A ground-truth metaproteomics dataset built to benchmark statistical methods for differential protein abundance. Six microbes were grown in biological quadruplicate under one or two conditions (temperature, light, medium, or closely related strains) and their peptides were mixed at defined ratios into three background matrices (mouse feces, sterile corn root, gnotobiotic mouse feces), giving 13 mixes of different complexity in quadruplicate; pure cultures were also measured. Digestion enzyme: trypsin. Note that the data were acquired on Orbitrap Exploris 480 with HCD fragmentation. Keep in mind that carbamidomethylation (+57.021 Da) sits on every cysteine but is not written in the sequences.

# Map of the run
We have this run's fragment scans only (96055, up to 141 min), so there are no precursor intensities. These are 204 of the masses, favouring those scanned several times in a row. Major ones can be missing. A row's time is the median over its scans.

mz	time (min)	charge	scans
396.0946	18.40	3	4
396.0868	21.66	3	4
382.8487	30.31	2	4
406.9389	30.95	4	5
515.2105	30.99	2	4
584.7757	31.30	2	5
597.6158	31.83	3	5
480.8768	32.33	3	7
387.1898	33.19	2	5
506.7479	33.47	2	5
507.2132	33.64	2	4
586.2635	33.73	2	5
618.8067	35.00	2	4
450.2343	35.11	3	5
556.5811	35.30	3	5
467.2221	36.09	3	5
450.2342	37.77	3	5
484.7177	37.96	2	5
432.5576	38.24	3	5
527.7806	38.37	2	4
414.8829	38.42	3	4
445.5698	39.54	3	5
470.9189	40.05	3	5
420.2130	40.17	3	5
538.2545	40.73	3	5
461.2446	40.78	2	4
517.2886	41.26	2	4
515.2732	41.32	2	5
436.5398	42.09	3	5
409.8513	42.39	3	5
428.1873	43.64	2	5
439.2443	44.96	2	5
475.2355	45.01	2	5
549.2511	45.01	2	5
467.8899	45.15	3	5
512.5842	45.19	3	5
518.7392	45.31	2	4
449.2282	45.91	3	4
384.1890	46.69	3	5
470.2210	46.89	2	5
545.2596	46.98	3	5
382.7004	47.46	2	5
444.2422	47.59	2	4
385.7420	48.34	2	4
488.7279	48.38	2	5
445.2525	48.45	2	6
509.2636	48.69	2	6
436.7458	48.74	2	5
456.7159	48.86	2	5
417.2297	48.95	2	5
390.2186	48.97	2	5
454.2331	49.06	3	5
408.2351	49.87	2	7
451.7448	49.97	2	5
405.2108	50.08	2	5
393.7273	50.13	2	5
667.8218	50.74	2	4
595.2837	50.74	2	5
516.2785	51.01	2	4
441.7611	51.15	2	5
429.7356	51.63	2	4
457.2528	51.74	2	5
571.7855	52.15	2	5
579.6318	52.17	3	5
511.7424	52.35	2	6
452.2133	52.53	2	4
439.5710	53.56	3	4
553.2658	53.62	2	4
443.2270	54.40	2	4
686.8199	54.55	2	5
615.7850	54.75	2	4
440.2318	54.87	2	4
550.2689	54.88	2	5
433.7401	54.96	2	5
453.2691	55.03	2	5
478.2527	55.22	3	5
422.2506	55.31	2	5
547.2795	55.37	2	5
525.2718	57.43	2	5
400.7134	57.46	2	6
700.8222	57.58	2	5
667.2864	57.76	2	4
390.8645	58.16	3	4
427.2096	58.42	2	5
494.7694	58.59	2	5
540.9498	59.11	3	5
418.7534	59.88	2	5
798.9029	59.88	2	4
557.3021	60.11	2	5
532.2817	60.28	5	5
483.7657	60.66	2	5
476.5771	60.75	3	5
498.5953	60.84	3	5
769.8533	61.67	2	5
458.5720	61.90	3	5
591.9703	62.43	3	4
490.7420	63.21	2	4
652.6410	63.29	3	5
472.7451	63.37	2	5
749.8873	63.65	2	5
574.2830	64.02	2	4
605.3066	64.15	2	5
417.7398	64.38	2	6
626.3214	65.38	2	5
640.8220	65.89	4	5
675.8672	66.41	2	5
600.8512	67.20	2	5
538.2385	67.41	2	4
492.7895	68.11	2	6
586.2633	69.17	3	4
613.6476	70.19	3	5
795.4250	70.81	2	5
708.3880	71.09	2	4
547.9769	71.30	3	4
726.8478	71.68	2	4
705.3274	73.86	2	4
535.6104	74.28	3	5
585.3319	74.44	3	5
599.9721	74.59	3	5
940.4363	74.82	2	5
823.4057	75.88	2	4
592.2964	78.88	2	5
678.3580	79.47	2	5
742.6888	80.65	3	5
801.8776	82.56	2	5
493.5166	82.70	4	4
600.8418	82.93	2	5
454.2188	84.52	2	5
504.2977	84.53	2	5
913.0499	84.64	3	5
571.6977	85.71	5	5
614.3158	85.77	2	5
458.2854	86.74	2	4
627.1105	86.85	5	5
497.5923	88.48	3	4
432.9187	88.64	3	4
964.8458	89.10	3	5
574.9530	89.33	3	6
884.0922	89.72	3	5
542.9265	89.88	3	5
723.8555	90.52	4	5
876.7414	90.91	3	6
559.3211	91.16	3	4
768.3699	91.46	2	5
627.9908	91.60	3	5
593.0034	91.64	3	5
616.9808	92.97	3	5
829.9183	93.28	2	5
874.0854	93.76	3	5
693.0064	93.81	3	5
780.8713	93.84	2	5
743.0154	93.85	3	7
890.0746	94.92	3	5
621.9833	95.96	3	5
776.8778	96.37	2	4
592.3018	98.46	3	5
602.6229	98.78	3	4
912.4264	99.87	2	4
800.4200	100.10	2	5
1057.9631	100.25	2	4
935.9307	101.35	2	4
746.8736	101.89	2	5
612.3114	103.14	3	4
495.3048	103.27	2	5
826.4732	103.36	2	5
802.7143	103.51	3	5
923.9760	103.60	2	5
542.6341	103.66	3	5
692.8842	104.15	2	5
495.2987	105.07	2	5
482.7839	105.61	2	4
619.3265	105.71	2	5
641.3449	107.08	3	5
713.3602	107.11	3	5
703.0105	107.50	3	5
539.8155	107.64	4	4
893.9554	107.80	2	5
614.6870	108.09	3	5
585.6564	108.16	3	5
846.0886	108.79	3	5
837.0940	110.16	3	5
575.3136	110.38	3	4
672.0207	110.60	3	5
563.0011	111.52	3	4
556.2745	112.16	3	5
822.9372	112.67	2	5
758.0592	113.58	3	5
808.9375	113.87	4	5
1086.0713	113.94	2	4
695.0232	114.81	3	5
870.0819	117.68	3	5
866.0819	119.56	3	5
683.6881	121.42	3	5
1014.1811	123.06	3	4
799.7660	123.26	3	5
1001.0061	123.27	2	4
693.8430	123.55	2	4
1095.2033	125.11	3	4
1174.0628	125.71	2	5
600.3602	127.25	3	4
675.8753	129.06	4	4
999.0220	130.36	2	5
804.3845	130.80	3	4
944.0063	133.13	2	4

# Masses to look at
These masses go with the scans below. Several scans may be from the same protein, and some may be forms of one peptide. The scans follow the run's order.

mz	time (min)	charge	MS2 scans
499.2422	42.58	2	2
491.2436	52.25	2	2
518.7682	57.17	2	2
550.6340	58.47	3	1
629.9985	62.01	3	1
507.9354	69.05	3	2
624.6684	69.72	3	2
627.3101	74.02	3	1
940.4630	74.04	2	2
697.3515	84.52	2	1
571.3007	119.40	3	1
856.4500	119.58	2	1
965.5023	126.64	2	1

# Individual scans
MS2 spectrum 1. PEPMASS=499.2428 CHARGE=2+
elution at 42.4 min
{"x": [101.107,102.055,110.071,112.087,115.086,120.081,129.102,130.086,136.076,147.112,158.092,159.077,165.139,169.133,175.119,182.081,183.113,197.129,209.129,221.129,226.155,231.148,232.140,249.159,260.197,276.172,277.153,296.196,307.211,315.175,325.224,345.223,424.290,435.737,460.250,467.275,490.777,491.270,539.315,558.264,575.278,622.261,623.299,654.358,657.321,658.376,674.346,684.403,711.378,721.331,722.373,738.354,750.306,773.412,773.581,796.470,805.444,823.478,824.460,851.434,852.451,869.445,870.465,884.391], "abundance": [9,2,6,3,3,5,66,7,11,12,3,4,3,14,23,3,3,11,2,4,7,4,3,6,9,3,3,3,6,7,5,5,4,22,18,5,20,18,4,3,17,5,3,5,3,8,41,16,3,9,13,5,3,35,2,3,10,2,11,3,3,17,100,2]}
Identified fragments: 175.12 = y1, 232.14 = y2, 622.26 = y5, 721.33 = y6, 884.39 = y7, 277.15 = b2, 158.09 = y1-NH3, 558.26 = y5-CH4SO, 249.16 = a2, 102.06 = imm(E), 112.09 = imm(R-NH3), 136.08 = imm(Y)
Assignment: IYVM(ox)NEGR
Conf.: 90%
Source protein: ATP-binding component of ABC transporter protein (RL3616, Q1MD72, Rhizobium johnstonii)

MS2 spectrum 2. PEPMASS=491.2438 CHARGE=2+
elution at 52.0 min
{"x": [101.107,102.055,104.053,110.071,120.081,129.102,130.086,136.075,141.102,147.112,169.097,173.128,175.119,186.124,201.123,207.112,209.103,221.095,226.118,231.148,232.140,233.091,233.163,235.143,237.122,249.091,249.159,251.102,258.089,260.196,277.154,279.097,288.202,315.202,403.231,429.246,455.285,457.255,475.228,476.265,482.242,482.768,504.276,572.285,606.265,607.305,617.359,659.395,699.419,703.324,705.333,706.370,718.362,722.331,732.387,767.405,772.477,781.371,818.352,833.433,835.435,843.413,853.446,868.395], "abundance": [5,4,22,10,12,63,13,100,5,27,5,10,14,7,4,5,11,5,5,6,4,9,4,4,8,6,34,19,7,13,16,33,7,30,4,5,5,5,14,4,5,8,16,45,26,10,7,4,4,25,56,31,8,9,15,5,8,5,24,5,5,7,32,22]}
Relative to scan 1, this peptide measures about 16.00 Da lighter. Shared peaks include that scan's b2, y1 and y2. Moved by the same mass: that scan's y5 to 606.27, y6 to 705.33, y7 to 868.40.
Identified fragments: 175.12 = y1, 232.14 = y2, 475.23 = y4, 606.27 = y5, 705.33 = y6, 868.40 = y7, 277.15 = b2, 249.16 = a2, 482.24 = prec-H2O 2+, 102.06 = imm(E), 104.05 = imm(M), 136.08 = imm(Y)
Assignment: IYVMNEGR
Conf.: 99%
Source protein: ATP-binding component of ABC transporter protein (RL3616, Q1MD72, Rhizobium johnstonii)
Probable second peptide in the scan: YDMPCPAK (2+), giving 147.11 = y1, 279.10 = b2, 315.20 = y3, 572.29 = y5, 703.32 = y6, 818.35 = y7

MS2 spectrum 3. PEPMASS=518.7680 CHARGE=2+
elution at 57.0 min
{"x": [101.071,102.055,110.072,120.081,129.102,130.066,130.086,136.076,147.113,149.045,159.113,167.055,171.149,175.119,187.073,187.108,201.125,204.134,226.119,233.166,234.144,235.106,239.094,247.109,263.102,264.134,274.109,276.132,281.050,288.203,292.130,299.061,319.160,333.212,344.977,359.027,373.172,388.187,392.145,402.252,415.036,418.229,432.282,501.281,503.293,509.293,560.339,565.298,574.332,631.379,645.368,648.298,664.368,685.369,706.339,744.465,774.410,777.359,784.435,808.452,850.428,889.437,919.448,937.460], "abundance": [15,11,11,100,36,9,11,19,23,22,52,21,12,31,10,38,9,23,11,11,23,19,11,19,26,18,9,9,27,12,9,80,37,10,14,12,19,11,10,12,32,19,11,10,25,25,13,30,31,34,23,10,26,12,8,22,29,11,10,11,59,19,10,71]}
Identified fragments: 147.11 = y1, 204.13 = y2, 319.16 = y3, 418.23 = y4, 565.30 = y5, 664.37 = y6, 850.43 = y8, 937.46 = y9, 187.11 = b2, 373.17 = b4, 129.10 = y1-H2O, 130.09 = y1-NH3, 919.45 = y9-H2O, 226.12 = b3-H2O, 159.11 = a2, 102.06 = imm(E), 120.08 = imm(F)
Assignment: VSGEVFVN(deam)GK
Conf.: 99%
Source protein: ATP-binding component of ABC transporter protein (RL3616, Q1MD72, Rhizobium johnstonii)

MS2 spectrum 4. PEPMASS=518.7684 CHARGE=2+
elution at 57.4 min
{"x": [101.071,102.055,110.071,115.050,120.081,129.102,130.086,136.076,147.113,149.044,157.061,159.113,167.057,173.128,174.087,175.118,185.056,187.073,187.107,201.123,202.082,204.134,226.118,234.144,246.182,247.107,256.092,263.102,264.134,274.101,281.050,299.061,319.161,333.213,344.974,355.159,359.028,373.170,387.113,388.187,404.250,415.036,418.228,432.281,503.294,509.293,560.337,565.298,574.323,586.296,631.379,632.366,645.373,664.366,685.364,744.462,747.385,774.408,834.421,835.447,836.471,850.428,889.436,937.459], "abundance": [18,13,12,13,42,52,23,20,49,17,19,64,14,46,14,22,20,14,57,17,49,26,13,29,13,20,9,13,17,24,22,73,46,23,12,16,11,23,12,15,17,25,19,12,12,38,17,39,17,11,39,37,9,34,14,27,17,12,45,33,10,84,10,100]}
Same precursor as scan 3 and at about the same time. Recurring here: that scan's y1, y2, y3, y4, y5, y6, y8 and y9.
Identified fragments: 147.11 = y1, 204.13 = y2, 319.16 = y3, 418.23 = y4, 565.30 = y5, 664.37 = y6, 850.43 = y8, 937.46 = y9, 187.11 = b2, 373.17 = b4, 129.10 = y1-H2O, 130.09 = y1-NH3, 226.12 = b3-H2O, 355.16 = b4-H2O, 159.11 = a2, 256.09 = internal SGE-H2O, 274.10 = internal SGE, 102.06 = imm(E), 120.08 = imm(F)
Assignment: VSGEVFVN(deam)GK
Conf.: 99%
Source protein: ATP-binding component of ABC transporter protein (RL3616, Q1MD72, Rhizobium johnstonii)

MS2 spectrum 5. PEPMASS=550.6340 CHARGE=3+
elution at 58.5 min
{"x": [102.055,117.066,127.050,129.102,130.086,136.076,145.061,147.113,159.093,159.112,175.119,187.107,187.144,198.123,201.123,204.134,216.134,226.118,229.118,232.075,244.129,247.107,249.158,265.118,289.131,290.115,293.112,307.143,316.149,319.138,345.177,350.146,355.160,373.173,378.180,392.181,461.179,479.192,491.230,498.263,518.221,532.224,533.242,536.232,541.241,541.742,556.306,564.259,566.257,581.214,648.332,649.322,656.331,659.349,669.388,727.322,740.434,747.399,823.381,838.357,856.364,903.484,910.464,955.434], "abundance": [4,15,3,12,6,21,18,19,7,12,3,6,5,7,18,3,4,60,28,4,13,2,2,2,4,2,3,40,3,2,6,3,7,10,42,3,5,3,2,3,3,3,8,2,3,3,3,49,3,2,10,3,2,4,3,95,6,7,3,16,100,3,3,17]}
Identified fragments: 147.11 = y1, 648.33 = y5, 747.40 = y6, 910.46 = y7, 556.31 = b6, 669.39 = b7, 740.43 = b8, 903.48 = b9, 129.10 = y1-H2O, 130.09 = y1-NH3, 102.06 = imm(E), 136.08 = imm(Y)
Assignment: KAIDAGLAYVTEDRK
Conf.: 90%
Source protein: ATP-binding component of ABC transporter protein (RL3616, Q1MD72, Rhizobium johnstonii)
Probable second peptide in the scan: GSVEYWACK (2+), giving 145.06 = b2, 244.13 = b3, 307.14 = y2, 373.17 = b4, 378.18 = y3, 536.23 = b5, 564.26 = y4, 727.32 = y5, 856.36 = y6, 955.43 = y7

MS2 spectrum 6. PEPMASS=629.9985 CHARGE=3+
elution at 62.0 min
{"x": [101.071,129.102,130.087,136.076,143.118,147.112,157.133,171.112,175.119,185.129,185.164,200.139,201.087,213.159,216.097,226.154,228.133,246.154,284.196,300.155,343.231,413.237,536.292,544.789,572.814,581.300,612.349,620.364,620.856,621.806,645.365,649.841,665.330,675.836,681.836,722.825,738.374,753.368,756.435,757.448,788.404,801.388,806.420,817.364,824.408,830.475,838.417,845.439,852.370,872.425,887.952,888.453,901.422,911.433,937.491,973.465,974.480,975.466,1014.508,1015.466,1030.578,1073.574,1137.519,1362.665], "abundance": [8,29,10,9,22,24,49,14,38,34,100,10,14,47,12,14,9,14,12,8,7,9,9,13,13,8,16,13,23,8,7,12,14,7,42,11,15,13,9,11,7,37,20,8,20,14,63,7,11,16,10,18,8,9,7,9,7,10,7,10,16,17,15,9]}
Identified fragments: 175.12 = y1, 665.33 = y5, 1137.52 = y10, 1362.67 = y12, 681.84 = y12 2+, 738.37 = y13 2+, 838.42 = y15 2+, 887.95 = y16 2+, 213.16 = b2, 284.20 = b3, 413.24 = b4, 649.84 = y12-CH4SO 2+, 806.42 = y15-CH4SO 2+, 185.16 = a2, 300.16 = internal VAE, 101.07 = imm(Q), 888.45 = y16 2+ iso1
Assignment: IVAELPKGEASQETIM(ox)R
Conf.: 99%
Source protein: ATP-binding component of ABC transporter protein (RL3616, Q1MD72, Rhizobium johnstonii)

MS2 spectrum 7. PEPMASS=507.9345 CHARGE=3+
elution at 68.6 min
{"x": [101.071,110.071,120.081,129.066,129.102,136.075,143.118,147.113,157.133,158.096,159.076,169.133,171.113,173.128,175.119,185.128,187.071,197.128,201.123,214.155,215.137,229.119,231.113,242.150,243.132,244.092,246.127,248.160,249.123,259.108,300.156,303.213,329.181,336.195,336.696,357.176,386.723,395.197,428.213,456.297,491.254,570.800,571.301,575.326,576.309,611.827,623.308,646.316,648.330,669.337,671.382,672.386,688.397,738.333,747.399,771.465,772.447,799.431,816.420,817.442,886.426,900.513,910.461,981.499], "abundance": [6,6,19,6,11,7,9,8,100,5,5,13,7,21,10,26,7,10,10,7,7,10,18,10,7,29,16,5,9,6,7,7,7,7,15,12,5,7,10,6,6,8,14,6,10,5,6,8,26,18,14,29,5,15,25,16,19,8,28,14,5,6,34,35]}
Compared with scan 5, this peptide measures about 128.10 Da lighter. Recurring here: scan 5's y1, y5, y6 and y7. Moved by the same mass: scan 5's b6 to 428.21 (b5 here).
Identified fragments: 147.11 = y1, 303.21 = y2, 648.33 = y5, 747.40 = y6, 910.46 = y7, 981.50 = y8, 491.25 = y8 2+, 576.31 = y10 2+, 611.83 = y11 2+, 669.34 = y12 2+, 185.13 = b2, 300.16 = b3, 428.21 = b5, 129.10 = y1-H2O, 157.13 = a2, 242.15 = internal AGL, 244.09 = internal DAG, 357.18 = internal IDAG, 136.08 = imm(Y)
Assignment: AIDAGLAYVTEDRK
Conf.: 99%
Source protein: ATP-binding component of ABC transporter protein (RL3616, Q1MD72, Rhizobium johnstonii)

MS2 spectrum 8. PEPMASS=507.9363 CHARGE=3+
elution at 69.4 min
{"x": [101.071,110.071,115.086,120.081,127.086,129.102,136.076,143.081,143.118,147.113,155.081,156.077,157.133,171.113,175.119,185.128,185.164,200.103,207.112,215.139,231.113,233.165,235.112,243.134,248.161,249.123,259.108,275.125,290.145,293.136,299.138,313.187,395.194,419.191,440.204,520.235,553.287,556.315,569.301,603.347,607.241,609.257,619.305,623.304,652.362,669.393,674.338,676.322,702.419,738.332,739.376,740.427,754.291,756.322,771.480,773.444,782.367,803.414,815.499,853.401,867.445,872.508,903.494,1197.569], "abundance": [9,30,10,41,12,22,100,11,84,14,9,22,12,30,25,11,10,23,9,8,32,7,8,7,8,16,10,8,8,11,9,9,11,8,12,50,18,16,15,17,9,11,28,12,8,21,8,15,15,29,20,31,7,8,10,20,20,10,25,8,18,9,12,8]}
Relative to scan 5, this peptide measures about 128.09 Da lighter. The peaks in common include that scan's b6, b7, b8 and b9. Moved by the same mass: that scan's y5 to 520.24 (y4 here), y6 to 619.31 (y5 here), y7 to 782.37 (y6 here).
Identified fragments: 175.12 = y1, 290.15 = y2, 419.19 = y3, 520.24 = y4, 619.31 = y5, 782.37 = y6, 853.40 = y7, 556.32 = b6, 669.39 = b7, 740.43 = b8, 903.49 = b9, 674.34 = b13 2+, 652.36 = b7-NH3, 313.19 = internal AGLA, 136.08 = imm(Y)
Assignment: KAIDAGLAYVTEDR
Conf.: 99%
Source protein: ATP-binding component of ABC transporter protein (RL3616, Q1MD72, Rhizobium johnstonii)
Probable second peptide in the scan: AVGPSDQGASVLFHH (3+), giving 156.08 = y1, 171.11 = b2, 293.14 = y2, 440.20 = y3, 553.29 = y4, 867.45 = y8, 1197.57 = y11

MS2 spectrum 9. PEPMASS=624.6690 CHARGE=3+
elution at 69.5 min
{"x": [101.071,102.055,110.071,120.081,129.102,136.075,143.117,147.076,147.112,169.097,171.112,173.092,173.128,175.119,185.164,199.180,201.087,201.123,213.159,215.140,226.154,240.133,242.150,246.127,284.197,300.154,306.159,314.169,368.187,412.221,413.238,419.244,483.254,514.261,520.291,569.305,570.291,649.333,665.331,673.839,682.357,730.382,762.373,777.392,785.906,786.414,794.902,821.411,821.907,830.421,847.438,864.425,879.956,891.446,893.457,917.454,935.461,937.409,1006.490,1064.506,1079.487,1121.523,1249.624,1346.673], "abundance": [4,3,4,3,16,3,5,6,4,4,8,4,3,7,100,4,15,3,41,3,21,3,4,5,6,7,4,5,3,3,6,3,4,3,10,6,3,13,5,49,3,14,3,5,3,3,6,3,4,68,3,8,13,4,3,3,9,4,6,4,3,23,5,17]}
Compared with scan 6, this peptide measures about 15.99 Da lighter. Shared peaks include that scan's b2, b3, b4 and y1. Shifted by that mass, divided by the ion's charge: scan 6's y5 to 649.33, y10 to 1121.52, y12 to 1346.67, y12 2+ to 673.84, y13 2+ to 730.38.
Identified fragments: 175.12 = y1, 306.16 = y2, 419.24 = y3, 520.29 = y4, 649.33 = y5, 777.39 = y6, 864.43 = y7, 935.46 = y8, 1064.51 = y9, 1121.52 = y10, 1249.62 = y11, 1346.67 = y12, 673.84 = y12 2+, 730.38 = y13 2+, 794.90 = y14 2+, 830.42 = y15 2+, 879.96 = y16 2+, 213.16 = b2, 284.20 = b3, 413.24 = b4, 917.45 = y8-H2O, 665.33 = y12-NH3 2+, 821.41 = y15-H2O 2+, 821.91 = y15-NH3 2+, 185.16 = a2, 143.12 = internal VA-CO, 171.11 = internal VA, 173.09 = internal AE-CO, 201.09 = internal AE, 215.14 = internal TI, 226.15 = internal PK, 300.15 = internal VAE, 314.17 = internal AEL, 412.22 = internal PKGE, 483.25 = internal PKGEA, 570.29 = internal PKGEAS, 101.07 = imm(Q), 102.06 = imm(E)
Assignment: IVAELPKGEASQETIMR
Conf.: 99%
Source protein: ATP-binding component of ABC transporter protein (RL3616, Q1MD72, Rhizobium johnstonii)

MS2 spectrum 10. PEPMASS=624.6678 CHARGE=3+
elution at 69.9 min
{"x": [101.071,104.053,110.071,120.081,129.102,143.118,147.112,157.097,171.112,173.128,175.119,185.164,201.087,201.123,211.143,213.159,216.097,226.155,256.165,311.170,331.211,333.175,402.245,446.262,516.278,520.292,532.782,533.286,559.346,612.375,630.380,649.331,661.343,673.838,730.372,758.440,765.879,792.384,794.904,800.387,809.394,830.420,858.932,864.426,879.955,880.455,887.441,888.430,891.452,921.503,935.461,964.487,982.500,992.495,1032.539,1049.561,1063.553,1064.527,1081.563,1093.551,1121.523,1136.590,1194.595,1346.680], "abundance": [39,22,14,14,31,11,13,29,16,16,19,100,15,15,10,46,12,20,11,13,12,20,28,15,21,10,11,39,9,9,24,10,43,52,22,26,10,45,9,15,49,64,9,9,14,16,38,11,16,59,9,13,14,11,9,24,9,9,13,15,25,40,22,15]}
Same precursor as scan 9 and at about the same time. Recurring here: that scan's y7, y8, y10, y12, y12 2+, y14 2+, y15 2+ and y16 2+.
Identified fragments: 175.12 = y1, 520.29 = y4, 649.33 = y5, 864.43 = y7, 935.46 = y8, 1121.52 = y10, 1346.68 = y12, 673.84 = y12 2+, 794.90 = y14 2+, 830.42 = y15 2+, 879.96 = y16 2+, 213.16 = b2, 185.16 = a2, 101.07 = imm(Q), 104.05 = imm(M), 880.46 = y16 2+ iso1
Assignment: IVAELPKGEASQETIMR
Conf.: 99%
Source protein: ATP-binding component of ABC transporter protein (RL3616, Q1MD72, Rhizobium johnstonii)

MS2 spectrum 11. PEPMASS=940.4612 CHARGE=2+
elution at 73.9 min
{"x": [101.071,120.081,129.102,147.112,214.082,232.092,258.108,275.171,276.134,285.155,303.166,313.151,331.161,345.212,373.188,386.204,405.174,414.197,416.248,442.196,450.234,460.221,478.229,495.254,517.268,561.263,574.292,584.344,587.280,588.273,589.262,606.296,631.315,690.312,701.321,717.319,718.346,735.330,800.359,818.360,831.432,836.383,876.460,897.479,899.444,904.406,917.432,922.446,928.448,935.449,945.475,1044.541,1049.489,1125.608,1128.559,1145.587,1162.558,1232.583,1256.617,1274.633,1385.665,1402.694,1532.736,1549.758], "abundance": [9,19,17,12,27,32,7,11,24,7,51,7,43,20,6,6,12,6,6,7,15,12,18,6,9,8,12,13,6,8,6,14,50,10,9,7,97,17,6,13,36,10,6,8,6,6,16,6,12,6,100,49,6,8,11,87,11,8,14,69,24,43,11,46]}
Identified fragments: 147.11 = y1, 275.17 = y2, 517.27 = y4, 574.29 = y5, 631.32 = y6, 718.35 = y7, 831.43 = y8, 945.48 = y9, 1044.54 = y10, 1145.59 = y11, 1274.63 = y12, 1402.69 = y13, 1549.76 = y14, 232.09 = b3, 331.16 = b4, 478.23 = b5, 735.33 = b7, 836.38 = b8, 935.45 = b9, 1049.49 = b10, 129.10 = y1-H2O, 386.20 = y3-NH3, 701.32 = y7-NH3, 928.45 = y9-NH3, 1128.56 = y11-NH3, 1256.62 = y12-H2O, 1385.67 = y13-NH3, 1532.74 = y14-NH3, 214.08 = b3-H2O, 313.15 = b4-H2O, 460.22 = b5-H2O, 588.27 = b6-H2O, 589.26 = b6-NH3, 717.32 = b7-H2O, 818.36 = b8-H2O, 917.43 = b9-H2O, 1232.58 = b12-NH3, 303.17 = a4, 450.23 = a5, 258.11 = internal QE, 276.13 = internal FQ, 405.17 = internal FQE, 101.07 = imm(Q), 120.08 = imm(F)
Assignment: SSGVFQETVNLSGGNQQK
Conf.: 99%
Source protein: ATP-binding component of ABC transporter protein (RL3616, Q1MD72, Rhizobium johnstonii)

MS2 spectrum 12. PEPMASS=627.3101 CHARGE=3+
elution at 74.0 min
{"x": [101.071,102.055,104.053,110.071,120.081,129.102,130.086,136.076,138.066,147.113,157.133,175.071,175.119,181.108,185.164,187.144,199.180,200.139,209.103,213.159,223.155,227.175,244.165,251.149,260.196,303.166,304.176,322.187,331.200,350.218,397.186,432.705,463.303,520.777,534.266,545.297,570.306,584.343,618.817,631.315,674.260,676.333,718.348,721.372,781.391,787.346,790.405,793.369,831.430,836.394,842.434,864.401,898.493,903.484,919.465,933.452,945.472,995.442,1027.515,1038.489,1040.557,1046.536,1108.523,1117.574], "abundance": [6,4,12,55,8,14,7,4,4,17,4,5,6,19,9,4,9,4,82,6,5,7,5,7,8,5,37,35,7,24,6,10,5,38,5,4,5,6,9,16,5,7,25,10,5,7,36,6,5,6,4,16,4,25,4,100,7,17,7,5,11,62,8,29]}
The same neutral mass as scan 11, in a different charge state and at about the same time. Shared peaks include that scan's y1, y6, y7, y8 and y9.
Identified fragments: 147.11 = y1, 631.32 = y6, 718.35 = y7, 831.43 = y8, 945.47 = y9, 175.07 = b2, 129.10 = y1-H2O, 130.09 = y1-NH3, 1027.52 = y10-NH3, 101.07 = imm(Q), 102.06 = imm(E), 120.08 = imm(F)
Assignment: SSGVFQETVNLSGGNQQK
Conf.: 90%
Source protein: ATP-binding component of ABC transporter protein (RL3616, Q1MD72, Rhizobium johnstonii)
Probable second peptide in the scan: HALPDMQAMLK (2+), giving 209.10 = b2, 260.20 = y2, 322.19 = b3, 534.27 = b5, 721.37 = y6, 793.37 = b7, 836.39 = y7, 864.40 = b8, 933.45 = y8, 995.44 = b9, 1046.54 = y9, 1108.52 = b10, 1117.57 = y10

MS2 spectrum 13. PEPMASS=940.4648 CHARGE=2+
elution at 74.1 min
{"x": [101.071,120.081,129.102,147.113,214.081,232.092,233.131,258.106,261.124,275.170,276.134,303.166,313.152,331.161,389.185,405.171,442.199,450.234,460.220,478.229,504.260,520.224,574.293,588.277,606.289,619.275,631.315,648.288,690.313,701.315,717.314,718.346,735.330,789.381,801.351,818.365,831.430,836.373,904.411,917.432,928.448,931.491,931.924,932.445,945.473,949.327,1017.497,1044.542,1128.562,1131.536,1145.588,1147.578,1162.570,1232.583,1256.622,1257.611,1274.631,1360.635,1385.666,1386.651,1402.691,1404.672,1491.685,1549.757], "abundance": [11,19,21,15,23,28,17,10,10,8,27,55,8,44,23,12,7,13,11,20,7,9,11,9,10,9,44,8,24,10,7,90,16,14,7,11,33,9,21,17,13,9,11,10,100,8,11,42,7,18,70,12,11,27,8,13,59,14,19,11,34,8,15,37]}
Same neutral mass as scan 12, in a different charge state and at about the same time. Recurring here: that scan's y1, y6, y7, y8 and y9.
Identified fragments: 147.11 = y1, 275.17 = y2, 574.29 = y5, 631.32 = y6, 718.35 = y7, 831.43 = y8, 945.47 = y9, 1044.54 = y10, 1145.59 = y11, 1274.63 = y12, 1402.69 = y13, 1549.76 = y14, 232.09 = b3, 331.16 = b4, 478.23 = b5, 606.29 = b6, 735.33 = b7, 836.37 = b8, 1162.57 = b11, 129.10 = y1-H2O, 701.32 = y7-NH3, 928.45 = y9-NH3, 1128.56 = y11-NH3, 1256.62 = y12-H2O, 1257.61 = y12-NH3, 1385.67 = y13-NH3, 214.08 = b3-H2O, 313.15 = b4-H2O, 460.22 = b5-H2O, 588.28 = b6-H2O, 717.31 = b7-H2O, 818.37 = b8-H2O, 917.43 = b9-H2O, 1232.58 = b12-NH3, 303.17 = a4, 450.23 = a5, 258.11 = internal QE, 276.13 = internal FQ, 101.07 = imm(Q), 120.08 = imm(F)
Assignment: SSGVFQETVNLSGGNQQK
Conf.: 99%
Source protein: ATP-binding component of ABC transporter protein (RL3616, Q1MD72, Rhizobium johnstonii)
Probable second peptide in the scan: M(ox)IQMQTNLDVADNSGAR (2+), giving 261.12 = b2, 389.19 = b3, 520.22 = b4, 619.28 = y6, 648.29 = b5, 690.31 = y7, 789.38 = y8, 904.41 = y9, 1017.50 = y10, 1131.54 = y11, 1360.64 = y13, 1491.69 = y14

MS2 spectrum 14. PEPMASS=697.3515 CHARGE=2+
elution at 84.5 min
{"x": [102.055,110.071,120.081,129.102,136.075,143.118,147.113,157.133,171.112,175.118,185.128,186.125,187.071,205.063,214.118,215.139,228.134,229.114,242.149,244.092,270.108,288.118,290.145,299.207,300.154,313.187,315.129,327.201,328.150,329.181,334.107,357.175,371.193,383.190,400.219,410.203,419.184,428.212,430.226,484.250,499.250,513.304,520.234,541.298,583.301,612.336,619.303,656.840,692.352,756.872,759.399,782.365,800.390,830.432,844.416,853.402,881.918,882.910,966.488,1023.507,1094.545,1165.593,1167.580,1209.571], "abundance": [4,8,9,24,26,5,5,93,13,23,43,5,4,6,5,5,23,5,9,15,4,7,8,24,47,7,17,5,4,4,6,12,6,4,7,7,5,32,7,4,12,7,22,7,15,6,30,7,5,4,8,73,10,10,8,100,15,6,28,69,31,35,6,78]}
Relative to scan 7, the neutral mass is about 128.09 Da lighter. Recurring here: that scan's b2, b3 and b5. Shifted by that mass: that scan's y2 to 175.12 (y1 here), y5 to 520.23 (y4 here), y6 to 619.30 (y5 here), y7 to 782.37 (y6 here), y8 to 853.40 (y7 here).
Identified fragments: 175.12 = y1, 290.15 = y2, 419.18 = y3, 520.23 = y4, 619.30 = y5, 782.37 = y6, 853.40 = y7, 966.49 = y8, 1023.51 = y9, 1094.55 = y10, 1209.57 = y11, 185.13 = b2, 300.15 = b3, 371.19 = b4, 428.21 = b5, 541.30 = b6, 612.34 = b7, 410.20 = b5-H2O, 157.13 = a2, 400.22 = a5, 513.30 = a6, 187.07 = internal DA, 242.15 = internal AGL, 244.09 = internal DAG, 313.19 = internal AGLA, 357.18 = internal IDAG, 102.06 = imm(E), 136.08 = imm(Y)
Assignment: AIDAGLAYVTEDR
Conf.: 99%
Source protein: ATP-binding component of ABC transporter protein (RL3616, Q1MD72, Rhizobium johnstonii)
Probable second peptide in the scan: LGGVYSEAFPTHAEALEAAR (3+), giving 171.11 = b2, 228.13 = b3, 327.20 = b4, 759.40 = y7, 830.43 = y8, 1165.59 = y11

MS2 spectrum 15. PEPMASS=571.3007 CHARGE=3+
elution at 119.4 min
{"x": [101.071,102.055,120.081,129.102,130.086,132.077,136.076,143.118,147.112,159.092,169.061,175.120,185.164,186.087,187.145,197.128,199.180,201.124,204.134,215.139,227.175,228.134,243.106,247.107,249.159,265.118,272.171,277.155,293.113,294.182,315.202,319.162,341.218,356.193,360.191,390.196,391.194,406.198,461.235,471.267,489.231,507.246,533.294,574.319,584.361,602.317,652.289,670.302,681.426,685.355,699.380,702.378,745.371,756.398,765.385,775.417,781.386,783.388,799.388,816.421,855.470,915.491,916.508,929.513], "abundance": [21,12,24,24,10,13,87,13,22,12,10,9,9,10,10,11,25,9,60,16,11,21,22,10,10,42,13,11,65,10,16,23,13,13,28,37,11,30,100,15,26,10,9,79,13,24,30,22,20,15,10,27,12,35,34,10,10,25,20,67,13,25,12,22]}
Identified fragments: 147.11 = y1, 204.13 = y2, 319.16 = y3, 390.20 = y4, 461.24 = y5, 574.32 = y6, 702.38 = y7, 816.42 = y8, 929.51 = y9, 293.11 = b2, 406.20 = b3, 670.30 = b5, 783.39 = b6, 129.10 = y1-H2O, 130.09 = y1-NH3, 685.36 = y7-NH3, 799.39 = y8-NH3, 652.29 = b5-H2O, 765.39 = b6-H2O, 265.12 = a2, 187.15 = internal TI-CO, 197.13 = internal TI-H2O, 199.18 = internal II-CO, 215.14 = internal TI, 227.18 = internal II, 228.13 = internal IN, 243.11 = internal NQ, 249.16 = internal IY-CO, 277.16 = internal IY, 341.22 = internal IIN, 356.19 = internal INQ, 507.25 = internal EIYT, 101.07 = imm(Q), 102.06 = imm(E), 136.08 = imm(Y)
Assignment: YEIYTIINQLAADGK
Conf.: 99%
Source protein: ATP-binding component of ABC transporter protein (RL3616, Q1MD72, Rhizobium johnstonii)
Probable second peptide in the scan: YAGWPGILVGDIAQPR (3+), giving 175.12 = y1, 272.17 = y2, 471.27 = y4, 699.38 = y6, 745.37 = b7, 756.40 = y7, 855.47 = y8

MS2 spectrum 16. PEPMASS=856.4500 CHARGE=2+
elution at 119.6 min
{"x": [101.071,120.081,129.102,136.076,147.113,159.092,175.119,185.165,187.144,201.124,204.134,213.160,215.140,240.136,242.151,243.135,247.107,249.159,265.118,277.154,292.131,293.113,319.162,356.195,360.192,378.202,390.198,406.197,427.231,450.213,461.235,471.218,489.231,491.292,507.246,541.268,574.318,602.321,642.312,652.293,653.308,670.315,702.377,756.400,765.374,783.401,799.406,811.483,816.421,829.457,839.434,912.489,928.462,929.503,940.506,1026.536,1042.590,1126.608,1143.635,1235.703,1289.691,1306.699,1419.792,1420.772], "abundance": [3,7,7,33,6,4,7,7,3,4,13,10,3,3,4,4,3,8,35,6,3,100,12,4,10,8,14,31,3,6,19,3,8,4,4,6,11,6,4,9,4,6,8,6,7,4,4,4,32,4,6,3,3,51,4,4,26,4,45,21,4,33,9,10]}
Same neutral mass as scan 15, at another charge and at about the same time. Shared peaks include scan 15's y2, y3, y4, y5, y6, y7, y8 and y9.
Identified fragments: 147.11 = y1, 204.13 = y2, 319.16 = y3, 390.20 = y4, 461.24 = y5, 574.32 = y6, 702.38 = y7, 816.42 = y8, 929.50 = y9, 1042.59 = y10, 1143.64 = y11, 1306.70 = y12, 1419.79 = y13, 293.11 = b2, 406.20 = b3, 129.10 = y1-H2O, 1126.61 = y11-NH3, 652.29 = b5-H2O, 765.37 = b6-H2O, 265.12 = a2, 378.20 = a3, 187.14 = internal TI-CO, 215.14 = internal TI, 242.15 = internal QL, 243.14 = internal EI, 249.16 = internal IY-CO, 277.15 = internal IY, 356.20 = internal INQ, 427.23 = internal NQLA, 507.25 = internal EIYT, 101.07 = imm(Q), 136.08 = imm(Y)
Assignment: YEIYTIINQLAADGK
Conf.: 99%
Source protein: ATP-binding component of ABC transporter protein (RL3616, Q1MD72, Rhizobium johnstonii)

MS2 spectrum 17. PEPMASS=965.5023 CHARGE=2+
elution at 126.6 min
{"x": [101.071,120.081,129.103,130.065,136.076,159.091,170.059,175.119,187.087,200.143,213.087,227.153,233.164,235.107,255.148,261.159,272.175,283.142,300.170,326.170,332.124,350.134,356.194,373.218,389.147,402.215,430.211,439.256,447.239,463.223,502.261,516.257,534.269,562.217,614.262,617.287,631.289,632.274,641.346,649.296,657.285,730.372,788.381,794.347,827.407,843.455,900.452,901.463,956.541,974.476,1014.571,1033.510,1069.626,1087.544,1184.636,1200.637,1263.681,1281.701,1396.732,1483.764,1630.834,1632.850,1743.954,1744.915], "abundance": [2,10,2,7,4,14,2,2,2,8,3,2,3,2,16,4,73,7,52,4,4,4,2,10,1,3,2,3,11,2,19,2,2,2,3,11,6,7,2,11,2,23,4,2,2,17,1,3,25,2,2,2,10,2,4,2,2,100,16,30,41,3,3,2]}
Identified fragments: 175.12 = y1, 373.22 = y3, 502.26 = y4, 617.29 = y5, 730.37 = y6, 843.46 = y7, 956.54 = y8, 1069.63 = y9, 1184.64 = y10, 1281.70 = y11, 1396.73 = y12, 1483.76 = y13, 1630.83 = y14, 300.17 = b2, 447.24 = b3, 534.27 = b4, 649.30 = b5, 1087.54 = b9, 1200.64 = b10, 356.19 = y3-NH3, 1263.68 = y11-H2O, 516.26 = b4-H2O, 631.29 = b5-H2O, 272.18 = a2, 213.09 = internal DP, 233.16 = internal LF-CO, 235.11 = internal FS, 261.16 = internal LF, 326.17 = internal PDI, 332.12 = internal FSD-H2O, 350.13 = internal FSD, 439.26 = internal PDIL, 120.08 = imm(F), 159.09 = imm(W)
Assignment: WLFSDPDILILDEPTR
Conf.: 99%
Source protein: ATP-binding component of ABC transporter protein (RL3616, Q1MD72, Rhizobium johnstonii)

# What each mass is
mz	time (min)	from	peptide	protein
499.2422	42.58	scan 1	IYVM(ox)NEGR	ATP-binding component of ABC transporter protein (Q1MD72)
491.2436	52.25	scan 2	IYVMNEGR	ATP-binding component of ABC transporter protein (Q1MD72)
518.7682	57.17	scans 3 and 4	VSGEVFVN(deam)GK	ATP-binding component of ABC transporter protein (Q1MD72)
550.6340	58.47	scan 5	KAIDAGLAYVTEDRK	ATP-binding component of ABC transporter protein (Q1MD72)
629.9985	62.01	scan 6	IVAELPKGEASQETIM(ox)R	ATP-binding component of ABC transporter protein (Q1MD72)
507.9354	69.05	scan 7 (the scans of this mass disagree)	AIDAGLAYVTEDRK	ATP-binding component of ABC transporter protein (Q1MD72)
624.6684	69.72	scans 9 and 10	IVAELPKGEASQETIMR	ATP-binding component of ABC transporter protein (Q1MD72)
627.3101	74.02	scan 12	SSGVFQETVNLSGGNQQK	ATP-binding component of ABC transporter protein (Q1MD72)
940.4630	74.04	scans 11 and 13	SSGVFQETVNLSGGNQQK	ATP-binding component of ABC transporter protein (Q1MD72)
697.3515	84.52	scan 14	AIDAGLAYVTEDR	ATP-binding component of ABC transporter protein (Q1MD72)
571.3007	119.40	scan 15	YEIYTIINQLAADGK	ATP-binding component of ABC transporter protein (Q1MD72)
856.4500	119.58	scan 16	YEIYTIINQLAADGK	ATP-binding component of ABC transporter protein (Q1MD72)
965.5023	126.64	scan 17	WLFSDPDILILDEPTR	ATP-binding component of ABC transporter protein (Q1MD72)

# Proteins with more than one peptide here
- Scans 1, 2, 3, 4, 5, 6, 7, 8, 9, 10, 11, 12, 13, 14, 15, 16 and 17: 10 peptides of ATP-binding component of ABC transporter protein (RL3616, Q1MD72, Rhizobium johnstonii). These scans cover residues 319-328, 337-351, 399-416, 422-437, 445-459 and 478-502 of its 512 residues.